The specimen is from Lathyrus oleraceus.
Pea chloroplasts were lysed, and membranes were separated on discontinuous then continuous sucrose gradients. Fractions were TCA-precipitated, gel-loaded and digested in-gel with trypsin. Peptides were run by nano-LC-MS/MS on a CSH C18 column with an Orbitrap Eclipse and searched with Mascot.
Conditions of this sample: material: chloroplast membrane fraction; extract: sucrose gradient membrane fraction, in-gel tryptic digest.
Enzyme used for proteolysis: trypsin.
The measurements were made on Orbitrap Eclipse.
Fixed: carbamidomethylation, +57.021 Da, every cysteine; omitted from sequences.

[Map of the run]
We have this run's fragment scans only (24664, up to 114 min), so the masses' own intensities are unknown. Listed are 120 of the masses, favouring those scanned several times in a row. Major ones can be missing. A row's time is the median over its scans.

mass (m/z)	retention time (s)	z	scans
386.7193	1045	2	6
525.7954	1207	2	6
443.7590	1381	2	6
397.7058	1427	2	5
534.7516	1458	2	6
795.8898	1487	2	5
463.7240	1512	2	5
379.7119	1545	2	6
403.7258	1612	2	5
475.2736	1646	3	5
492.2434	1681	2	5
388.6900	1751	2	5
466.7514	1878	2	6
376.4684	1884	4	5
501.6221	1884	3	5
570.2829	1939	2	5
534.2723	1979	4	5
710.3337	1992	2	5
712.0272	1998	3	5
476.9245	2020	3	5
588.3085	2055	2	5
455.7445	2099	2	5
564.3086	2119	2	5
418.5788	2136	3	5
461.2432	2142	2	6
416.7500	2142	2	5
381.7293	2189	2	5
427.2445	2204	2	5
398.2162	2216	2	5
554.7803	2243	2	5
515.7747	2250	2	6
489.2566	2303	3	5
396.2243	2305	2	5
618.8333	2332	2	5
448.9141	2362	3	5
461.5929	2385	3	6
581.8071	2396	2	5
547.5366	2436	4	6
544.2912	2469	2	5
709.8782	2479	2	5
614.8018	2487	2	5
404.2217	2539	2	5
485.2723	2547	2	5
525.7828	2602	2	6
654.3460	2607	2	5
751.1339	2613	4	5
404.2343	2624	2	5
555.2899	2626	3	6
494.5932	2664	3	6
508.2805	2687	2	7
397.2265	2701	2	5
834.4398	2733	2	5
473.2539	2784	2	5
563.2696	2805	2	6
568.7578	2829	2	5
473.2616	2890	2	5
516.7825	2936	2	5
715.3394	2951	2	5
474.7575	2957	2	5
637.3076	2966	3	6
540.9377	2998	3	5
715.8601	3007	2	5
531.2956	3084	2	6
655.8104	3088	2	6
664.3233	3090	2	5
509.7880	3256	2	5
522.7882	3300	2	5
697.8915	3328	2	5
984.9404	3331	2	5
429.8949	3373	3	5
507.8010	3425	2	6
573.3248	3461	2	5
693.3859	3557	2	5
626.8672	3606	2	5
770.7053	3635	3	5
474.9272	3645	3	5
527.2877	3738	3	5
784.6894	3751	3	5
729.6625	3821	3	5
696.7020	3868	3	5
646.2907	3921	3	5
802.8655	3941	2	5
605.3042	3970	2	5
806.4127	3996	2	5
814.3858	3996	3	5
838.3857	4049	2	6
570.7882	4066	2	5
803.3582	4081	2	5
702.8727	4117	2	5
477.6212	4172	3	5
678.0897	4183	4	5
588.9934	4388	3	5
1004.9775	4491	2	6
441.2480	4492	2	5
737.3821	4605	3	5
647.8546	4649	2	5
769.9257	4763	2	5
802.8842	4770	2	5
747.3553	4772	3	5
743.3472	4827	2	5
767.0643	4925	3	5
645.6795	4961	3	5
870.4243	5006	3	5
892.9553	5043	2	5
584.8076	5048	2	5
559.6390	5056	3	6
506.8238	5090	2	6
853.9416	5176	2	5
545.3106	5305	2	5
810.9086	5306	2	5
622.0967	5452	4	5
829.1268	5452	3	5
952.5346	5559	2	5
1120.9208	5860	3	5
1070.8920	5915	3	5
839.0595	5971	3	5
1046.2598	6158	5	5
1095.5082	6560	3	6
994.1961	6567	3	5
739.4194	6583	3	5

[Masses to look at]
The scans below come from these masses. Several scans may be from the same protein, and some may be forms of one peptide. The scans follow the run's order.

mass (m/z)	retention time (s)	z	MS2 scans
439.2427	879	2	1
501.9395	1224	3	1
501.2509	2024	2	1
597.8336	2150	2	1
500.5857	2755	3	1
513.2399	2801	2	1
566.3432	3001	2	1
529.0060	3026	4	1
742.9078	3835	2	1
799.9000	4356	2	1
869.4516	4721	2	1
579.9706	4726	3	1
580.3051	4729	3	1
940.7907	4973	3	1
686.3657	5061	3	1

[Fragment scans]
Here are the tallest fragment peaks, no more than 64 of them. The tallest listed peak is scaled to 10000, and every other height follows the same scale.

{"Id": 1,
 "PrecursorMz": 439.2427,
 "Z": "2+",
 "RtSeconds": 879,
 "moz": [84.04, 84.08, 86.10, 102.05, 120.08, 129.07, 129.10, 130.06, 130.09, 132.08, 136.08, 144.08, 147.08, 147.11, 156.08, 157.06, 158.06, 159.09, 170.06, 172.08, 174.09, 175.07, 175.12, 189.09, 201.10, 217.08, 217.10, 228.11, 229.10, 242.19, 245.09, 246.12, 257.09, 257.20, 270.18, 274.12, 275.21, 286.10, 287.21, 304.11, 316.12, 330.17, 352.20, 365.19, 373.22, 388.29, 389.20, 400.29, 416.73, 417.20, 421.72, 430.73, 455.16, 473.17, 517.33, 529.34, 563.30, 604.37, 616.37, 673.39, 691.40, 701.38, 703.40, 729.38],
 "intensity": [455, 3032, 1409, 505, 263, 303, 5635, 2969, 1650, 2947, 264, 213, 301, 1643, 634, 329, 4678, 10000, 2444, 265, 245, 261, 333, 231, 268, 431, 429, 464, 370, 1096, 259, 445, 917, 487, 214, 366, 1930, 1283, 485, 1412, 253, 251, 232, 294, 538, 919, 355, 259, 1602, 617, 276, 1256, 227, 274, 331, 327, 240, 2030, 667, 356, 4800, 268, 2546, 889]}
Peak assignments: {"147.11": "y1 +K", "275.21": "y2 +K", "388.29": "y3 +I", "517.33": "y4 +E", "604.37": "y5 +S", "691.40": "y6 +S", "274.12": "b2 +WS", "129.10": "y1-H2O", "130.09": "y1-NH3", "257.20": "y2-H2O", "673.39": "y6-H2O", "246.12": "a2", "430.73": "p-NH3^2+", "286.10": "int(SSE-H2O)", "304.11": "int(SSE)", "330.17": "int(SEI)", "417.20": "int(SSEI)", "84.04": "imm(E-H2O)", "84.08": "imm(K-NH3)", "86.10": "imm(L/I)", "102.05": "imm(E)", "159.09": "imm(W)"}
Putative IDs:
- WSSEIKK, confident

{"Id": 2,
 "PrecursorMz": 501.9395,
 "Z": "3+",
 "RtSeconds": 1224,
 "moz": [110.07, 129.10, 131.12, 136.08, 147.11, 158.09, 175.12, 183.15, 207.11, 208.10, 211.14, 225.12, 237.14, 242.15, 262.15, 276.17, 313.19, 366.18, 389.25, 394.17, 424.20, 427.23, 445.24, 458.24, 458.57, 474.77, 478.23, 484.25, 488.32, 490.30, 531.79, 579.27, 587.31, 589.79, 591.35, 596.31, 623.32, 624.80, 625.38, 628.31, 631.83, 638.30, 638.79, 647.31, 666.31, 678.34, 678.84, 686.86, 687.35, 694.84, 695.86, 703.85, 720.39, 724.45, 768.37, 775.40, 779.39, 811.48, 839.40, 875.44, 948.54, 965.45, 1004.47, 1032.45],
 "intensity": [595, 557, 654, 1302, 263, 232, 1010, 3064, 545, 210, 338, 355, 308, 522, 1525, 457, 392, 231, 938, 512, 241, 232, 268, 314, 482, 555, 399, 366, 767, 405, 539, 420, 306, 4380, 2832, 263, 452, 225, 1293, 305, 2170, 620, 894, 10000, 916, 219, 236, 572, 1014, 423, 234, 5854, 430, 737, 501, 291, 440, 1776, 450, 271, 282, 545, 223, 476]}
Peak assignments: {"175.12": "y1 +R", "276.17": "y2 +T", "389.25": "y3 +L", "488.32": "y4 +V", "625.38": "y5 +H", "724.45": "y6 +V", "811.48": "y7 +S", "948.54": "y8 +H", "474.77": "y8^2+", "531.79": "y9^2+ +N", "596.31": "y10^2+ +E", "631.83": "y11^2+ +A", "695.86": "y12^2+ +Q", "242.15": "b2 +LQ", "158.09": "y1-NH3", "587.31": "y10-H2O^2+", "623.32": "y11-NH3^2+", "686.86": "y12-H2O^2+", "687.35": "y12-NH3^2+", "225.12": "b2-NH3", "110.07": "imm(H)"}
Putative IDs:
- LQAENHSVHVLTR, confident

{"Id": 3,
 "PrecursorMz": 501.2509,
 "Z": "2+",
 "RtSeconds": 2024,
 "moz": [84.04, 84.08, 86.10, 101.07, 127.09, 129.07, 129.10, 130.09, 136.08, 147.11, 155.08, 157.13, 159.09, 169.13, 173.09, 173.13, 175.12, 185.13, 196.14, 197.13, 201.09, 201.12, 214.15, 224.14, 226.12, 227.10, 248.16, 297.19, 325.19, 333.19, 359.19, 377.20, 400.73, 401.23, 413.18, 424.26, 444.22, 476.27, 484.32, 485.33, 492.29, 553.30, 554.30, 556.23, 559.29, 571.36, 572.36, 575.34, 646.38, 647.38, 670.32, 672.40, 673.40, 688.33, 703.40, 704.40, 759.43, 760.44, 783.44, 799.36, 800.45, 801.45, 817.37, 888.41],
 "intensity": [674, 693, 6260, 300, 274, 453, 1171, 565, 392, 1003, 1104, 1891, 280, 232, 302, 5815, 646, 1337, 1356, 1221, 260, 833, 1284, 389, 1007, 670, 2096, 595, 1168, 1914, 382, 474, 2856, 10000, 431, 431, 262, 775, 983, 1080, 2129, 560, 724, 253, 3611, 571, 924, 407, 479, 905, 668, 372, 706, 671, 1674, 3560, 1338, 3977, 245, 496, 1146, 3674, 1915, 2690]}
Peak assignments: {"147.11": "y1 +K", "333.19": "y2 +W", "559.29": "y4 +PE", "688.33": "y5 +E", "817.37": "y6 +E", "888.41": "y7 +A", "185.13": "b2 +IA", "129.10": "y1-H2O", "130.09": "y1-NH3", "444.22": "y3-H2O", "670.32": "y5-H2O", "799.36": "y6-H2O", "157.13": "a2", "413.18": "int(PEW)", "84.04": "imm(E-H2O)", "84.08": "imm(K-NH3)", "86.10": "imm(L/I)", "159.09": "imm(W)"}
Putative IDs:
- IAEEPEWK, confident

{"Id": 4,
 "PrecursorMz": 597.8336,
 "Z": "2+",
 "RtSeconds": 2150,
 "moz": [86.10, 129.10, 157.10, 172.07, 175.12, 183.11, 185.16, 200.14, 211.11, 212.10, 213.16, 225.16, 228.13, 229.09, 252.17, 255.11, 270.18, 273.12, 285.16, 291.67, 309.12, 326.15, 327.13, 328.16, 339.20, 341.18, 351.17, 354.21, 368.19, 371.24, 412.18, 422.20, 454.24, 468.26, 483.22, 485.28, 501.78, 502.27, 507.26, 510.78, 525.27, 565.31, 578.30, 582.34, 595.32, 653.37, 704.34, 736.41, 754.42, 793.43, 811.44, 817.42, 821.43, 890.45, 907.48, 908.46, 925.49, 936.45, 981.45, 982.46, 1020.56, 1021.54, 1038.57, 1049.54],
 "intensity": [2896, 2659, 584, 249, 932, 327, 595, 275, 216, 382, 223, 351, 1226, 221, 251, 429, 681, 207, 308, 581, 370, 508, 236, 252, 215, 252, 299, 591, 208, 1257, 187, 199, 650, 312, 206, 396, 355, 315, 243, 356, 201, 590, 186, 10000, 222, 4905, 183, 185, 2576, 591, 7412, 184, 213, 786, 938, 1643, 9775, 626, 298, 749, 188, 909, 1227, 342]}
Peak assignments: {"175.12": "y1 +R", "371.24": "y3 +PV", "485.28": "y4 +N", "582.34": "y5 +P", "653.37": "y6 +A", "754.42": "y7 +T", "811.44": "y8 +G", "925.49": "y9 +N", "1038.57": "y10 +I", "157.10": "b2 +GV", "270.18": "b3 +I", "1020.56": "b11", "354.21": "y3-NH3", "468.26": "y4-NH3", "565.31": "y5-NH3", "736.41": "y7-H2O", "793.43": "y8-H2O", "907.48": "y9-H2O", "908.46": "y9-NH3", "454.24": "y9-H2O^2+", "1021.54": "y10-NH3", "510.78": "y10-H2O^2+", "252.17": "b3-H2O", "525.27": "b6-NH3", "595.32": "b7-H2O", "129.10": "a2", "172.07": "int(NG)", "185.16": "int(VI-CO)", "200.14": "int(IN-CO)", "212.10": "int(PN)", "213.16": "int(VI)", "228.13": "int(IN)", "255.11": "int(NGT-H2O)", "273.12": "int(NGT)", "285.16": "int(ING)", "86.10": "imm(L/I)"}
Putative IDs:
- GVINGTAPNPVR, confident

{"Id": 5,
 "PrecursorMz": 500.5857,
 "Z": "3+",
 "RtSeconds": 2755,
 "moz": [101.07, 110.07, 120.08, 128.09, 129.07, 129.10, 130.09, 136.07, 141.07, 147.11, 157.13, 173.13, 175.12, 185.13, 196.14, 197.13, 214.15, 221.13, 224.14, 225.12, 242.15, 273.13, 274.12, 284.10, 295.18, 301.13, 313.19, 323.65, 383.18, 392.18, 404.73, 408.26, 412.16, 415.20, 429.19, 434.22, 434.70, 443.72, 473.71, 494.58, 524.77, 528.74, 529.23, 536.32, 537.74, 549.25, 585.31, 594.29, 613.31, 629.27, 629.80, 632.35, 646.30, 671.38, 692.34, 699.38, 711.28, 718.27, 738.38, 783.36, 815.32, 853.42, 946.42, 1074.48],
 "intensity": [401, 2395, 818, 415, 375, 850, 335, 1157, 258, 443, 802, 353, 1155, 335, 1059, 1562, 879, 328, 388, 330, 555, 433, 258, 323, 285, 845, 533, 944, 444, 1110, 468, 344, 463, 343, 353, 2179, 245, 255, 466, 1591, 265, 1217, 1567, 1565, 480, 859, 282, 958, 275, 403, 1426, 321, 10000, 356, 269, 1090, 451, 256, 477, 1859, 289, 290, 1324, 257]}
Peak assignments: {"175.12": "y1 +R", "434.22": "y3 +VC", "549.25": "y4 +D", "646.30": "y5 +P", "323.65": "y5^2+", "783.36": "y6 +H", "392.18": "y6^2+", "946.42": "y7 +Y", "473.71": "y7^2+", "1074.48": "y8 +Q", "537.74": "y8^2+", "594.29": "y9^2+ +L", "629.80": "y10^2+ +A", "242.15": "b2 +QL", "313.19": "b3 +A", "629.27": "y5-NH3", "383.18": "y6-H2O^2+", "528.74": "y8-H2O^2+", "529.23": "y8-NH3^2+", "224.14": "b2-H2O", "225.12": "b2-NH3", "295.18": "b3-H2O", "408.26": "b4-H2O", "536.32": "b5-H2O", "699.38": "b6-H2O", "524.77": "b9-H2O^2+", "101.07": "a1", "214.15": "a2", "494.58": "p-H2O^3+", "157.13": "int(LA-CO)", "185.13": "int(LA)", "273.13": "int(YH-CO)", "301.13": "int(YH)", "429.19": "int(QYH)", "110.07": "imm(H)", "136.07": "imm(Y)"}
Putative IDs:
- QLALQYHPDVCR, confident

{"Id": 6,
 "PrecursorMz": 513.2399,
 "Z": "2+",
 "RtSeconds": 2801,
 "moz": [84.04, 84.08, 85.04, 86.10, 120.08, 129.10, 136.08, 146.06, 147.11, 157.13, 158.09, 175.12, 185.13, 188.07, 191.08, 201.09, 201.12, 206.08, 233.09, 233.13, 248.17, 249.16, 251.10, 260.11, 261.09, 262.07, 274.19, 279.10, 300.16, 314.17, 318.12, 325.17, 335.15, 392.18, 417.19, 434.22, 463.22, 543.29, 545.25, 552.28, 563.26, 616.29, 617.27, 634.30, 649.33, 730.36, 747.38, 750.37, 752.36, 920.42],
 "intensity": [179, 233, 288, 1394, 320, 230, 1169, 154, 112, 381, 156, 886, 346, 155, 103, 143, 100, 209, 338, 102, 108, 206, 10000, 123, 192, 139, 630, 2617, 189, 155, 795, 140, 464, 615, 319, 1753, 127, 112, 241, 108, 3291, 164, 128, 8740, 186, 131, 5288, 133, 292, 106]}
Peak assignments: {"175.12": "y1 +R", "335.15": "y2 +C", "434.22": "y3 +V", "563.26": "y4 +E", "634.30": "y5 +A", "747.38": "y6 +L", "279.10": "b2 +DY", "392.18": "b3 +L", "463.22": "b4 +A", "158.09": "y1-NH3", "318.12": "y2-NH3", "417.19": "y3-NH3", "545.25": "y4-H2O", "616.29": "y5-H2O", "617.27": "y5-NH3", "730.36": "y6-NH3", "261.09": "b2-H2O", "251.10": "a2", "157.13": "int(LA-CO)", "185.13": "int(LA)", "201.09": "int(AE)", "260.11": "int(VC)", "300.16": "int(AEV)", "314.17": "int(LAE)", "84.04": "imm(E-H2O)", "86.10": "imm(L/I)", "136.08": "imm(Y)"}
Putative IDs:
- DYLAEVCR, confident

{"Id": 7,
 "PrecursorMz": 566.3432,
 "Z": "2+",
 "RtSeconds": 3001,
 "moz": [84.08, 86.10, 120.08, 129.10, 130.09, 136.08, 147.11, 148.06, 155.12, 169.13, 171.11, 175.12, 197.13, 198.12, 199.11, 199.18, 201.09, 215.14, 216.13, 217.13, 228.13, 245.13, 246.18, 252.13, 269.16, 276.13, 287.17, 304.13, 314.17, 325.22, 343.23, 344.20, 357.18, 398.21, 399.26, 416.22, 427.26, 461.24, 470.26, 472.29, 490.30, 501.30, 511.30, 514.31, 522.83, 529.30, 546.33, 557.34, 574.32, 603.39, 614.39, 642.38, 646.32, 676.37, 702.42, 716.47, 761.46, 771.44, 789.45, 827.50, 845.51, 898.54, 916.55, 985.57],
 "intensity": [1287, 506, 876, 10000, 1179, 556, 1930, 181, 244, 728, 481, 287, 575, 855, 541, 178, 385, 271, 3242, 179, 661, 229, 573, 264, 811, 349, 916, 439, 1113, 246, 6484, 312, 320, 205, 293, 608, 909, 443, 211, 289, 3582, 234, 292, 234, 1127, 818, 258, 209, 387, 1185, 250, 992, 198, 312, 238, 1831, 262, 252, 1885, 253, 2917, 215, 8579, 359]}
Peak assignments: {"147.11": "y1 +K", "246.18": "y2 +V", "343.23": "y3 +P", "490.30": "y4 +F", "603.39": "y5 +I", "716.47": "y6 +L", "845.51": "y7 +E", "916.55": "y8 +A", "522.83": "y9^2+ +K", "216.13": "b2 +SK", "287.17": "b3 +A", "416.22": "b4 +E", "529.30": "b5 +L", "642.38": "b6 +I", "789.45": "b7 +F", "985.57": "b9 +PV", "129.10": "y1-H2O", "130.09": "y1-NH3", "325.22": "y3-H2O", "472.29": "y4-H2O", "827.50": "y7-H2O", "898.54": "y8-H2O", "198.12": "b2-H2O", "199.11": "b2-NH3", "269.16": "b3-H2O", "398.21": "b4-H2O", "771.44": "b7-H2O", "501.30": "a5", "614.39": "a6", "761.46": "a7", "557.34": "p-H2O^2+", "169.13": "int(PV-CO)", "197.13": "int(PV)", "201.09": "int(AE)", "217.13": "int(FP-CO)", "245.13": "int(FP)", "314.17": "int(AEL)", "344.20": "int(FPV)", "427.26": "int(AELI)", "84.08": "imm(K-NH3)", "86.10": "imm(L/I)", "120.08": "imm(F)"}
Putative IDs:
- SKAELIFPVK, confident

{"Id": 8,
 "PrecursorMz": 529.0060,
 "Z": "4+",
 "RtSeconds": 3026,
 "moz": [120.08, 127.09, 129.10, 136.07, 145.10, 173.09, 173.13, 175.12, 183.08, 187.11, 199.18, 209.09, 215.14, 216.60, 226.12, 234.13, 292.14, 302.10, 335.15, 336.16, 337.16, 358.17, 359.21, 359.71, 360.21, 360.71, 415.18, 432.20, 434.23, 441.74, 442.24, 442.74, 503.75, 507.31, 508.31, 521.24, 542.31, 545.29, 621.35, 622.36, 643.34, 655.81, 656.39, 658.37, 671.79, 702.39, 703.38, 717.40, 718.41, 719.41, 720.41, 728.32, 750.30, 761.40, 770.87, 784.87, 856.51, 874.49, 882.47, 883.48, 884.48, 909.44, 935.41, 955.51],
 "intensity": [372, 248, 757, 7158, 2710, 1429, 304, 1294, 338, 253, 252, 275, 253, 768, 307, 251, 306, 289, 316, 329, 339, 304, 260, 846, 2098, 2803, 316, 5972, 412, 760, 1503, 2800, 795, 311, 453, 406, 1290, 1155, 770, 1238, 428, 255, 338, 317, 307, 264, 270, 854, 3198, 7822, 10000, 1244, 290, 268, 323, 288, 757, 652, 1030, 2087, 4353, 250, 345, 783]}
Peak assignments: none
Putative IDs: no confident match

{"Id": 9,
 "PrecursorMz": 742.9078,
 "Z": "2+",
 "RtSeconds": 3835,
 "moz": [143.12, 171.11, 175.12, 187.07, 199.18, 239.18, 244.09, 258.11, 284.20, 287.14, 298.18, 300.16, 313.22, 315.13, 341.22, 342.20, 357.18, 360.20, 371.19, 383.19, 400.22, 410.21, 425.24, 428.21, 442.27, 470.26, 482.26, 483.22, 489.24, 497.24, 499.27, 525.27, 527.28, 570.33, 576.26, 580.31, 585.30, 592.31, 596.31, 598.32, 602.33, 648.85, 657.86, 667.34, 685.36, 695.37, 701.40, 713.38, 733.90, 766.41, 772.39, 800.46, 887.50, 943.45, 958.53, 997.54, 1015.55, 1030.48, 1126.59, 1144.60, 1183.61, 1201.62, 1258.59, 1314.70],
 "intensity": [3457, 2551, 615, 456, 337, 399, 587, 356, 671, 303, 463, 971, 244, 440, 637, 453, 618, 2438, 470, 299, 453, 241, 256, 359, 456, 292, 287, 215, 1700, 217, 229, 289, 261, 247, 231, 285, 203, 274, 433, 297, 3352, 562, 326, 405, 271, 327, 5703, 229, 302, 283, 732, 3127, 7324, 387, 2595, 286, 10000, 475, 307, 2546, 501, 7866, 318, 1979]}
Peak assignments: {"175.12": "y1 +R", "360.20": "y3 +GQ", "489.24": "y4 +E", "602.33": "y5 +L", "701.40": "y6 +V", "800.46": "y7 +V", "887.50": "y8 +S", "958.53": "y9 +A", "1015.55": "y10 +G", "1144.60": "y11 +E", "1201.62": "y12 +G", "1314.70": "y13 +L", "657.86": "y13^2+", "171.11": "b2 +AV", "284.20": "b3 +L", "341.22": "b4 +G", "470.26": "b5 +E", "527.28": "b6 +G", "598.32": "b7 +A", "685.36": "b8 +S", "585.30": "y5-NH3", "997.54": "y10-H2O", "499.27": "y10-H2O^2+", "1126.59": "y11-H2O", "1183.61": "y12-H2O", "592.31": "y12-H2O^2+", "648.85": "y13-H2O^2+", "580.31": "b7-H2O", "667.34": "b8-H2O", "766.41": "b9-H2O", "143.12": "a2", "313.22": "a4", "442.27": "a5", "570.33": "a7", "733.90": "p-H2O^2+", "187.07": "int(GE)", "244.09": "int(GEG)", "258.11": "int(EGA)", "300.16": "int(LGE)", "315.13": "int(EGQ)", "342.20": "int(VLE)", "357.18": "int(LGEG)", "428.21": "int(LEGQ)"}
Putative IDs:
- AVLGEGASVVLEGQR, confident

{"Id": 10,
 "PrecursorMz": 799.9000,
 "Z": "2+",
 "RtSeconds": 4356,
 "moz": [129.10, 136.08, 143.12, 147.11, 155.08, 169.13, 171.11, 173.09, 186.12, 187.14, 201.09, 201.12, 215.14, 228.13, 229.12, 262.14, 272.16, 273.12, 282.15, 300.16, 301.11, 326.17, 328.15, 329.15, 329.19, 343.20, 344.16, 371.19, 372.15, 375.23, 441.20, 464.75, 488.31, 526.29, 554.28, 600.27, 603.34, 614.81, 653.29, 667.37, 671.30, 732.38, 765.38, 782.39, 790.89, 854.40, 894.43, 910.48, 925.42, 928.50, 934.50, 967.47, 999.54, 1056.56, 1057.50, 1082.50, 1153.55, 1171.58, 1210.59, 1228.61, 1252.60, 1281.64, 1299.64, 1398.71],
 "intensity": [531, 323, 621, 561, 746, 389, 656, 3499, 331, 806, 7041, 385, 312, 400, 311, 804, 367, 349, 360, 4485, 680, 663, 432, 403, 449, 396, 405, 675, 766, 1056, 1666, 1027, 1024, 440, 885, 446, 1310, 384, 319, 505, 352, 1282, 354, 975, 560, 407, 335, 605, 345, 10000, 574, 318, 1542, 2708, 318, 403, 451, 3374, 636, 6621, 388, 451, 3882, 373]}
Peak assignments: {"147.11": "y1 +K", "1228.61": "y9", "614.81": "y9^2+", "1299.64": "y10 +A", "1398.71": "y11 +V", "201.09": "b2 +EA", "300.16": "b3 +V", "371.19": "b4 +A", "129.10": "y1-H2O", "1210.59": "y9-H2O", "1281.64": "y10-H2O", "282.15": "b3-H2O", "173.09": "a2", "272.16": "a3", "343.20": "a4", "790.89": "p-H2O^2+", "143.12": "int(AV-CO)", "171.11": "int(AV)", "136.08": "imm(Y)"}
Putative IDs:
- EAVALM(+15.99)YKQCLEK, fairly confident

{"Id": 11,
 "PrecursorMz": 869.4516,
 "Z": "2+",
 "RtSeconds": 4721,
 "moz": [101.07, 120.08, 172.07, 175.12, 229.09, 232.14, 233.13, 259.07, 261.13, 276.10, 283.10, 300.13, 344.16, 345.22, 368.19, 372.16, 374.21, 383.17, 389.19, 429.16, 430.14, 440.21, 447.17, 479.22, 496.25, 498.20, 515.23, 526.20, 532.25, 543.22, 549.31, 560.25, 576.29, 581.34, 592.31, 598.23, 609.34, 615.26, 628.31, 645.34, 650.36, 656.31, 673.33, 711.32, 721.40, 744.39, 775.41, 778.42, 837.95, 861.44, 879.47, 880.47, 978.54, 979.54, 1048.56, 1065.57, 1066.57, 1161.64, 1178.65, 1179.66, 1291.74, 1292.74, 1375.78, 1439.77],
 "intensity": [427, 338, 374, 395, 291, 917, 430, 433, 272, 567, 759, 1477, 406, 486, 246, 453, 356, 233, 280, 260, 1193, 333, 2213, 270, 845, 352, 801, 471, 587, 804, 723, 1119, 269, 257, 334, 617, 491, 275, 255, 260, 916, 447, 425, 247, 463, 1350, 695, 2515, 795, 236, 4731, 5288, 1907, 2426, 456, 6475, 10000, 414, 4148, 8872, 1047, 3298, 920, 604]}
Peak assignments: {"175.12": "y1 +R", "232.14": "y2 +G", "345.22": "y3 +I", "549.31": "y5 +GF", "650.36": "y6 +T", "721.40": "y7 +A", "778.42": "y8 +G", "879.47": "y9 +T", "978.54": "y10 +V", "1065.57": "y11 +S", "1178.65": "y12 +I", "1291.74": "y13 +I", "172.07": "b2 +GN", "300.13": "b3 +Q", "447.17": "b4 +M(+15.99)", "560.25": "b5 +I", "673.33": "b6 +I", "283.10": "b3-NH3", "383.17": "b4-CH4SO", "430.14": "b4-NH3", "496.25": "b5-CH4SO", "543.22": "b5-NH3", "609.34": "b6-CH4SO", "656.31": "b6-NH3", "532.25": "a5", "645.34": "a6", "233.13": "int(M(+15.99)I-CO)", "261.13": "int(M(+15.99)I)", "276.10": "int(QM(+15.99))", "374.21": "int(M(+15.99)II)", "389.19": "int(QM(+15.99)I)", "101.07": "imm(Q)", "120.08": "imm(F)", "880.47": "y9 isotope"}
Putative IDs:
- GNQM(+15.99)IISVTGATGFIGR, confident

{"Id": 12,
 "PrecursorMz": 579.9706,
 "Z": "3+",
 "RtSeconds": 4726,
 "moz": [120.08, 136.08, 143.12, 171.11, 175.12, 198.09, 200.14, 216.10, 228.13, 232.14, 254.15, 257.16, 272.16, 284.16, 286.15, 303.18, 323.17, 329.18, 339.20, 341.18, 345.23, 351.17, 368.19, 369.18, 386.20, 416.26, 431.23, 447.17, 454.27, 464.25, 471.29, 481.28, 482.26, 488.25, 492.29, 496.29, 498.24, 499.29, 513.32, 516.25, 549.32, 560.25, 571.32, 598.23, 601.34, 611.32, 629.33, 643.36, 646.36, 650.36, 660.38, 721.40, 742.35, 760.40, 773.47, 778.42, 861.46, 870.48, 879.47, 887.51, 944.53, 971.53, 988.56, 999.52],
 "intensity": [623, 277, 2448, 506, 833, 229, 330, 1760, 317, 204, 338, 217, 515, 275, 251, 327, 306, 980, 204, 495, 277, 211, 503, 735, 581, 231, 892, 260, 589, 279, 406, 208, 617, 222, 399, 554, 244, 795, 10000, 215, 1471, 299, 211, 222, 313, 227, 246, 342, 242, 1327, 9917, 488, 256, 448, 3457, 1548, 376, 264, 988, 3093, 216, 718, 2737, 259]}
The same neutral mass as scan 11, at another charge and at about the same time. Shared peaks include that scan's y1, y2, y3, y5, y6, y7, y8 and y9.
Peak assignments: {"175.12": "y1 +R", "232.14": "y2 +G", "345.23": "y3 +I", "492.29": "y4 +F", "549.32": "y5 +G", "650.36": "y6 +T", "721.40": "y7 +A", "778.42": "y8 +G", "879.47": "y9 +T", "447.17": "b4", "560.25": "b5 +I", "861.46": "y9-H2O", "431.23": "y9-H2O^2+", "742.35": "b7-H2O", "120.08": "imm(F)"}
Putative IDs:
- GNQM(+15.99)IISVTGATGFIGR, confident
Probably mixed in: GITNLFPIQR [z=2] - b2 171.11, b3 272.16, y2 303.18, b4 386.20, y3 416.26, b5 499.29, y4 513.32, b6 646.36, y5 660.38, y6 773.47, y7 887.51, y8 988.56

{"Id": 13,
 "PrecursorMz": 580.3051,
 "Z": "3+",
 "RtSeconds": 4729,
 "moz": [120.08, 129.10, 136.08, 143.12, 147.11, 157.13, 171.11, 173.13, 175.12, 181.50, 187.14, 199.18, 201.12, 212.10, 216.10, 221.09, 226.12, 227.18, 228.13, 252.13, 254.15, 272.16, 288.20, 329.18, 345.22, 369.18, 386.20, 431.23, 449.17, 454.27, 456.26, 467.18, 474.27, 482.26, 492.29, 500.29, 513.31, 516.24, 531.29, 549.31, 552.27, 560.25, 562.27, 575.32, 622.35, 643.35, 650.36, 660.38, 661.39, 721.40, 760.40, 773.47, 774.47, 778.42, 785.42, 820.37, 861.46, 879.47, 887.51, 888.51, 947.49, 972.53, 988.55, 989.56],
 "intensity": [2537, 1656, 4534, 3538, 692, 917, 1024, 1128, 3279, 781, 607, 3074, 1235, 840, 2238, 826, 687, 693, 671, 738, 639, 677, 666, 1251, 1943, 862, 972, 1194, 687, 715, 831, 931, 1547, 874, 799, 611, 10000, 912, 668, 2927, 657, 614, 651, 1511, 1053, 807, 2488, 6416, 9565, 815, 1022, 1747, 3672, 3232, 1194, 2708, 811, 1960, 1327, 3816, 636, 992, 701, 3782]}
Peak assignments: {"175.12": "y1 +R", "345.22": "y3 +IG", "492.29": "y4 +F", "549.31": "y5 +G", "650.36": "y6 +T", "721.40": "y7 +A", "778.42": "y8 +G", "879.47": "y9 +T", "560.25": "b5", "861.46": "y9-H2O", "431.23": "y9-H2O^2+", "329.18": "int(VTGA)", "120.08": "imm(F)"}
Putative IDs:
- GNQM(+15.99)IISVTGATGFIGR selected as M+1, confident

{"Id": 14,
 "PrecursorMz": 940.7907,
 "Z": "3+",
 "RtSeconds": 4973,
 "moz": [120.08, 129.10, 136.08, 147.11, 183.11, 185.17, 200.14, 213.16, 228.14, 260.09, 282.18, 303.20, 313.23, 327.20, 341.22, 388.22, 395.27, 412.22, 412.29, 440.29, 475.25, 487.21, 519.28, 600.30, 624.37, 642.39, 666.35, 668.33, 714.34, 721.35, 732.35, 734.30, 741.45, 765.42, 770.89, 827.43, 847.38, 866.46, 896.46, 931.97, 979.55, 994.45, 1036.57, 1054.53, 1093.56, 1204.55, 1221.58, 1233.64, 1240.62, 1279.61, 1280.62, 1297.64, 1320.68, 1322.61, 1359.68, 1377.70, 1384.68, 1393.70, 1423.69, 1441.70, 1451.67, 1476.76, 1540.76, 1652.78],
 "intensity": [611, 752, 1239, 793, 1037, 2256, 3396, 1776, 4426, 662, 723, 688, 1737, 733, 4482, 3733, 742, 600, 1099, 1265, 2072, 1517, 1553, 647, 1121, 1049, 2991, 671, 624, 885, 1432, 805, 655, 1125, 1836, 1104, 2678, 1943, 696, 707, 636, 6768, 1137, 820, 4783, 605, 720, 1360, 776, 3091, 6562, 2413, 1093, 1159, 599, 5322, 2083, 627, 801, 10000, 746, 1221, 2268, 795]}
Peak assignments: {"147.11": "y1 +K", "388.22": "y4 +PSG", "475.25": "y5 +S", "732.35": "y7 +EQ", "847.38": "y8 +D", "994.45": "y9 +F", "1221.58": "y11 +QV", "1451.67": "y13 +ET", "213.16": "b2 +VL", "642.39": "b7", "741.45": "b8 +V", "129.10": "y1-H2O", "714.34": "y7-H2O", "1204.55": "y11-NH3", "624.37": "b7-H2O", "185.17": "a2", "120.08": "imm(F)", "136.08": "imm(Y)"}
Putative IDs:
- VLVSATAVGYYGTSETQVFDEQSPSGK, fairly confident
Probably mixed in: AGVLVGSGM(+15.99)GGLTVFSEGVK [z=2] - b3 228.14, y3 303.20, b4 341.22, b5 440.29, y5 519.28, y6 666.35, y7 765.42, y9 979.55, y10 1036.57, y12 1240.62, y13 1297.64, y14 1384.68, y15 1441.70, y16 1540.76

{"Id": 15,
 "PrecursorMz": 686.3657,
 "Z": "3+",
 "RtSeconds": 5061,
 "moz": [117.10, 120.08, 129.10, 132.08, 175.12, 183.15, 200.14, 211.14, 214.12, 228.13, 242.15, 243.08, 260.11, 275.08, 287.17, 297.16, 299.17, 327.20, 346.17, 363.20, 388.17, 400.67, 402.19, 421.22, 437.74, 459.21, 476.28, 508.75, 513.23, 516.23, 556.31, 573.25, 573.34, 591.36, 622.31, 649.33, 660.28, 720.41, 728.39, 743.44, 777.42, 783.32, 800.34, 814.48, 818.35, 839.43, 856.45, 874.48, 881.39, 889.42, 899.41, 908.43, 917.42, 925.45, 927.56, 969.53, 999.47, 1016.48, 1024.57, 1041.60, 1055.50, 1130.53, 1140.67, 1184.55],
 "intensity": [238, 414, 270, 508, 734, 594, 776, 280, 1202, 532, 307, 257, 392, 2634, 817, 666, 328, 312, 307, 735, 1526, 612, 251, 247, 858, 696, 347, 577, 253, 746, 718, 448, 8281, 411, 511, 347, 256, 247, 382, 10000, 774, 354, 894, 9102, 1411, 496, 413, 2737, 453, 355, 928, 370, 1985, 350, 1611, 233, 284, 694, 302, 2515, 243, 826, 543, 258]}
Peak assignments: {"175.12": "y1 +R", "363.20": "y3 +ST", "476.28": "y4 +I", "573.34": "y5 +P", "287.17": "y5^2+", "743.44": "y7 +GL", "814.48": "y8 +A", "927.56": "y9 +L", "1041.60": "y10 +N", "1140.67": "y11 +V", "275.08": "b2 +NC", "388.17": "b3 +I", "516.23": "b4 +Q", "573.25": "b5 +G", "660.28": "b6 +S", "818.35": "b8 +TG", "917.42": "b9 +V", "1016.48": "b10 +V", "1130.53": "b11 +N", "346.17": "y3-NH3", "556.31": "y5-NH3", "1024.57": "y10-NH3", "800.34": "b8-H2O", "899.41": "b9-H2O", "889.42": "a9", "183.15": "int(LP-CO)", "200.14": "int(NL-CO)", "211.14": "int(LP)", "214.12": "int(VN)", "228.13": "int(NL)", "242.15": "int(IQ)", "299.17": "int(IQG)", "327.20": "int(VNL)"}
Putative IDs:
- NCIQGSTGVVNLAGLPISTR, confident

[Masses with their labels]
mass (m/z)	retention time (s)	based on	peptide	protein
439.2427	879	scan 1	WSSEIKK	Epimerase protein SDR39U1 chloroplastic (A0A9D4ZWI0)
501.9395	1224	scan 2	LQAENHSVHVLTR	Epimerase protein SDR39U1 chloroplastic (A0A9D4ZWI0)
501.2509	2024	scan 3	IAEEPEWK	Epimerase protein SDR39U1 chloroplastic (A0A9D4ZWI0)
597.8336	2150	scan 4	GVINGTAPNPVR	Epimerase protein SDR39U1 chloroplastic (A0A9D4ZWI0)
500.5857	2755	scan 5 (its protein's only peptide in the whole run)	QLALQYHPDVCR	J8b (rests on one peptide)
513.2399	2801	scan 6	DYLAEVCR	Epimerase protein SDR39U1 chloroplastic (A0A9D4ZWI0)
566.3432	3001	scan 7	SKAELIFPVK	Epimerase protein SDR39U1 chloroplastic (A0A9D4ZWI0)
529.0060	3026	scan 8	unknown	-
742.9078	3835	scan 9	AVLGEGASVVLEGQR	Epimerase protein SDR39U1 chloroplastic (A0A9D4ZWI0)
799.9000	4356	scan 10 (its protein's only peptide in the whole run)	EAVALM(+15.99)YKQCLEK	NAB domain-containing protein (A0A9D4WER8) (rests on one peptide)
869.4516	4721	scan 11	GNQM(+15.99)IISVTGATGFIGR	Epimerase protein SDR39U1 chloroplastic (A0A9D4ZWI0)
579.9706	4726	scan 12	GNQM(+15.99)IISVTGATGFIGR	Epimerase protein SDR39U1 chloroplastic (A0A9D4ZWI0)
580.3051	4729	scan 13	GNQM(+15.99)IISVTGATGFIGR selected as M+1	Epimerase protein SDR39U1 chloroplastic (A0A9D4ZWI0)
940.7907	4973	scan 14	VLVSATAVGYYGTSETQVFDEQSPSGK	Epimerase protein SDR39U1 chloroplastic (A0A9D4ZWI0)
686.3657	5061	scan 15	NCIQGSTGVVNLAGLPISTR	Epimerase protein SDR39U1 chloroplastic (A0A9D4ZWI0)

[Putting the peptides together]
- Scans 1, 2, 3, 4, 6, 7, 9, 11, 12, 13, 14 and 15: 10 peptides of Epimerase protein SDR39U1 chloroplastic (KIW84_074170, A0A9D4ZWI0). These scans cover residues 45-61, 67-79, 82-91, 98-132, 160-194, 270-281 and 308-322 of its 349 residues.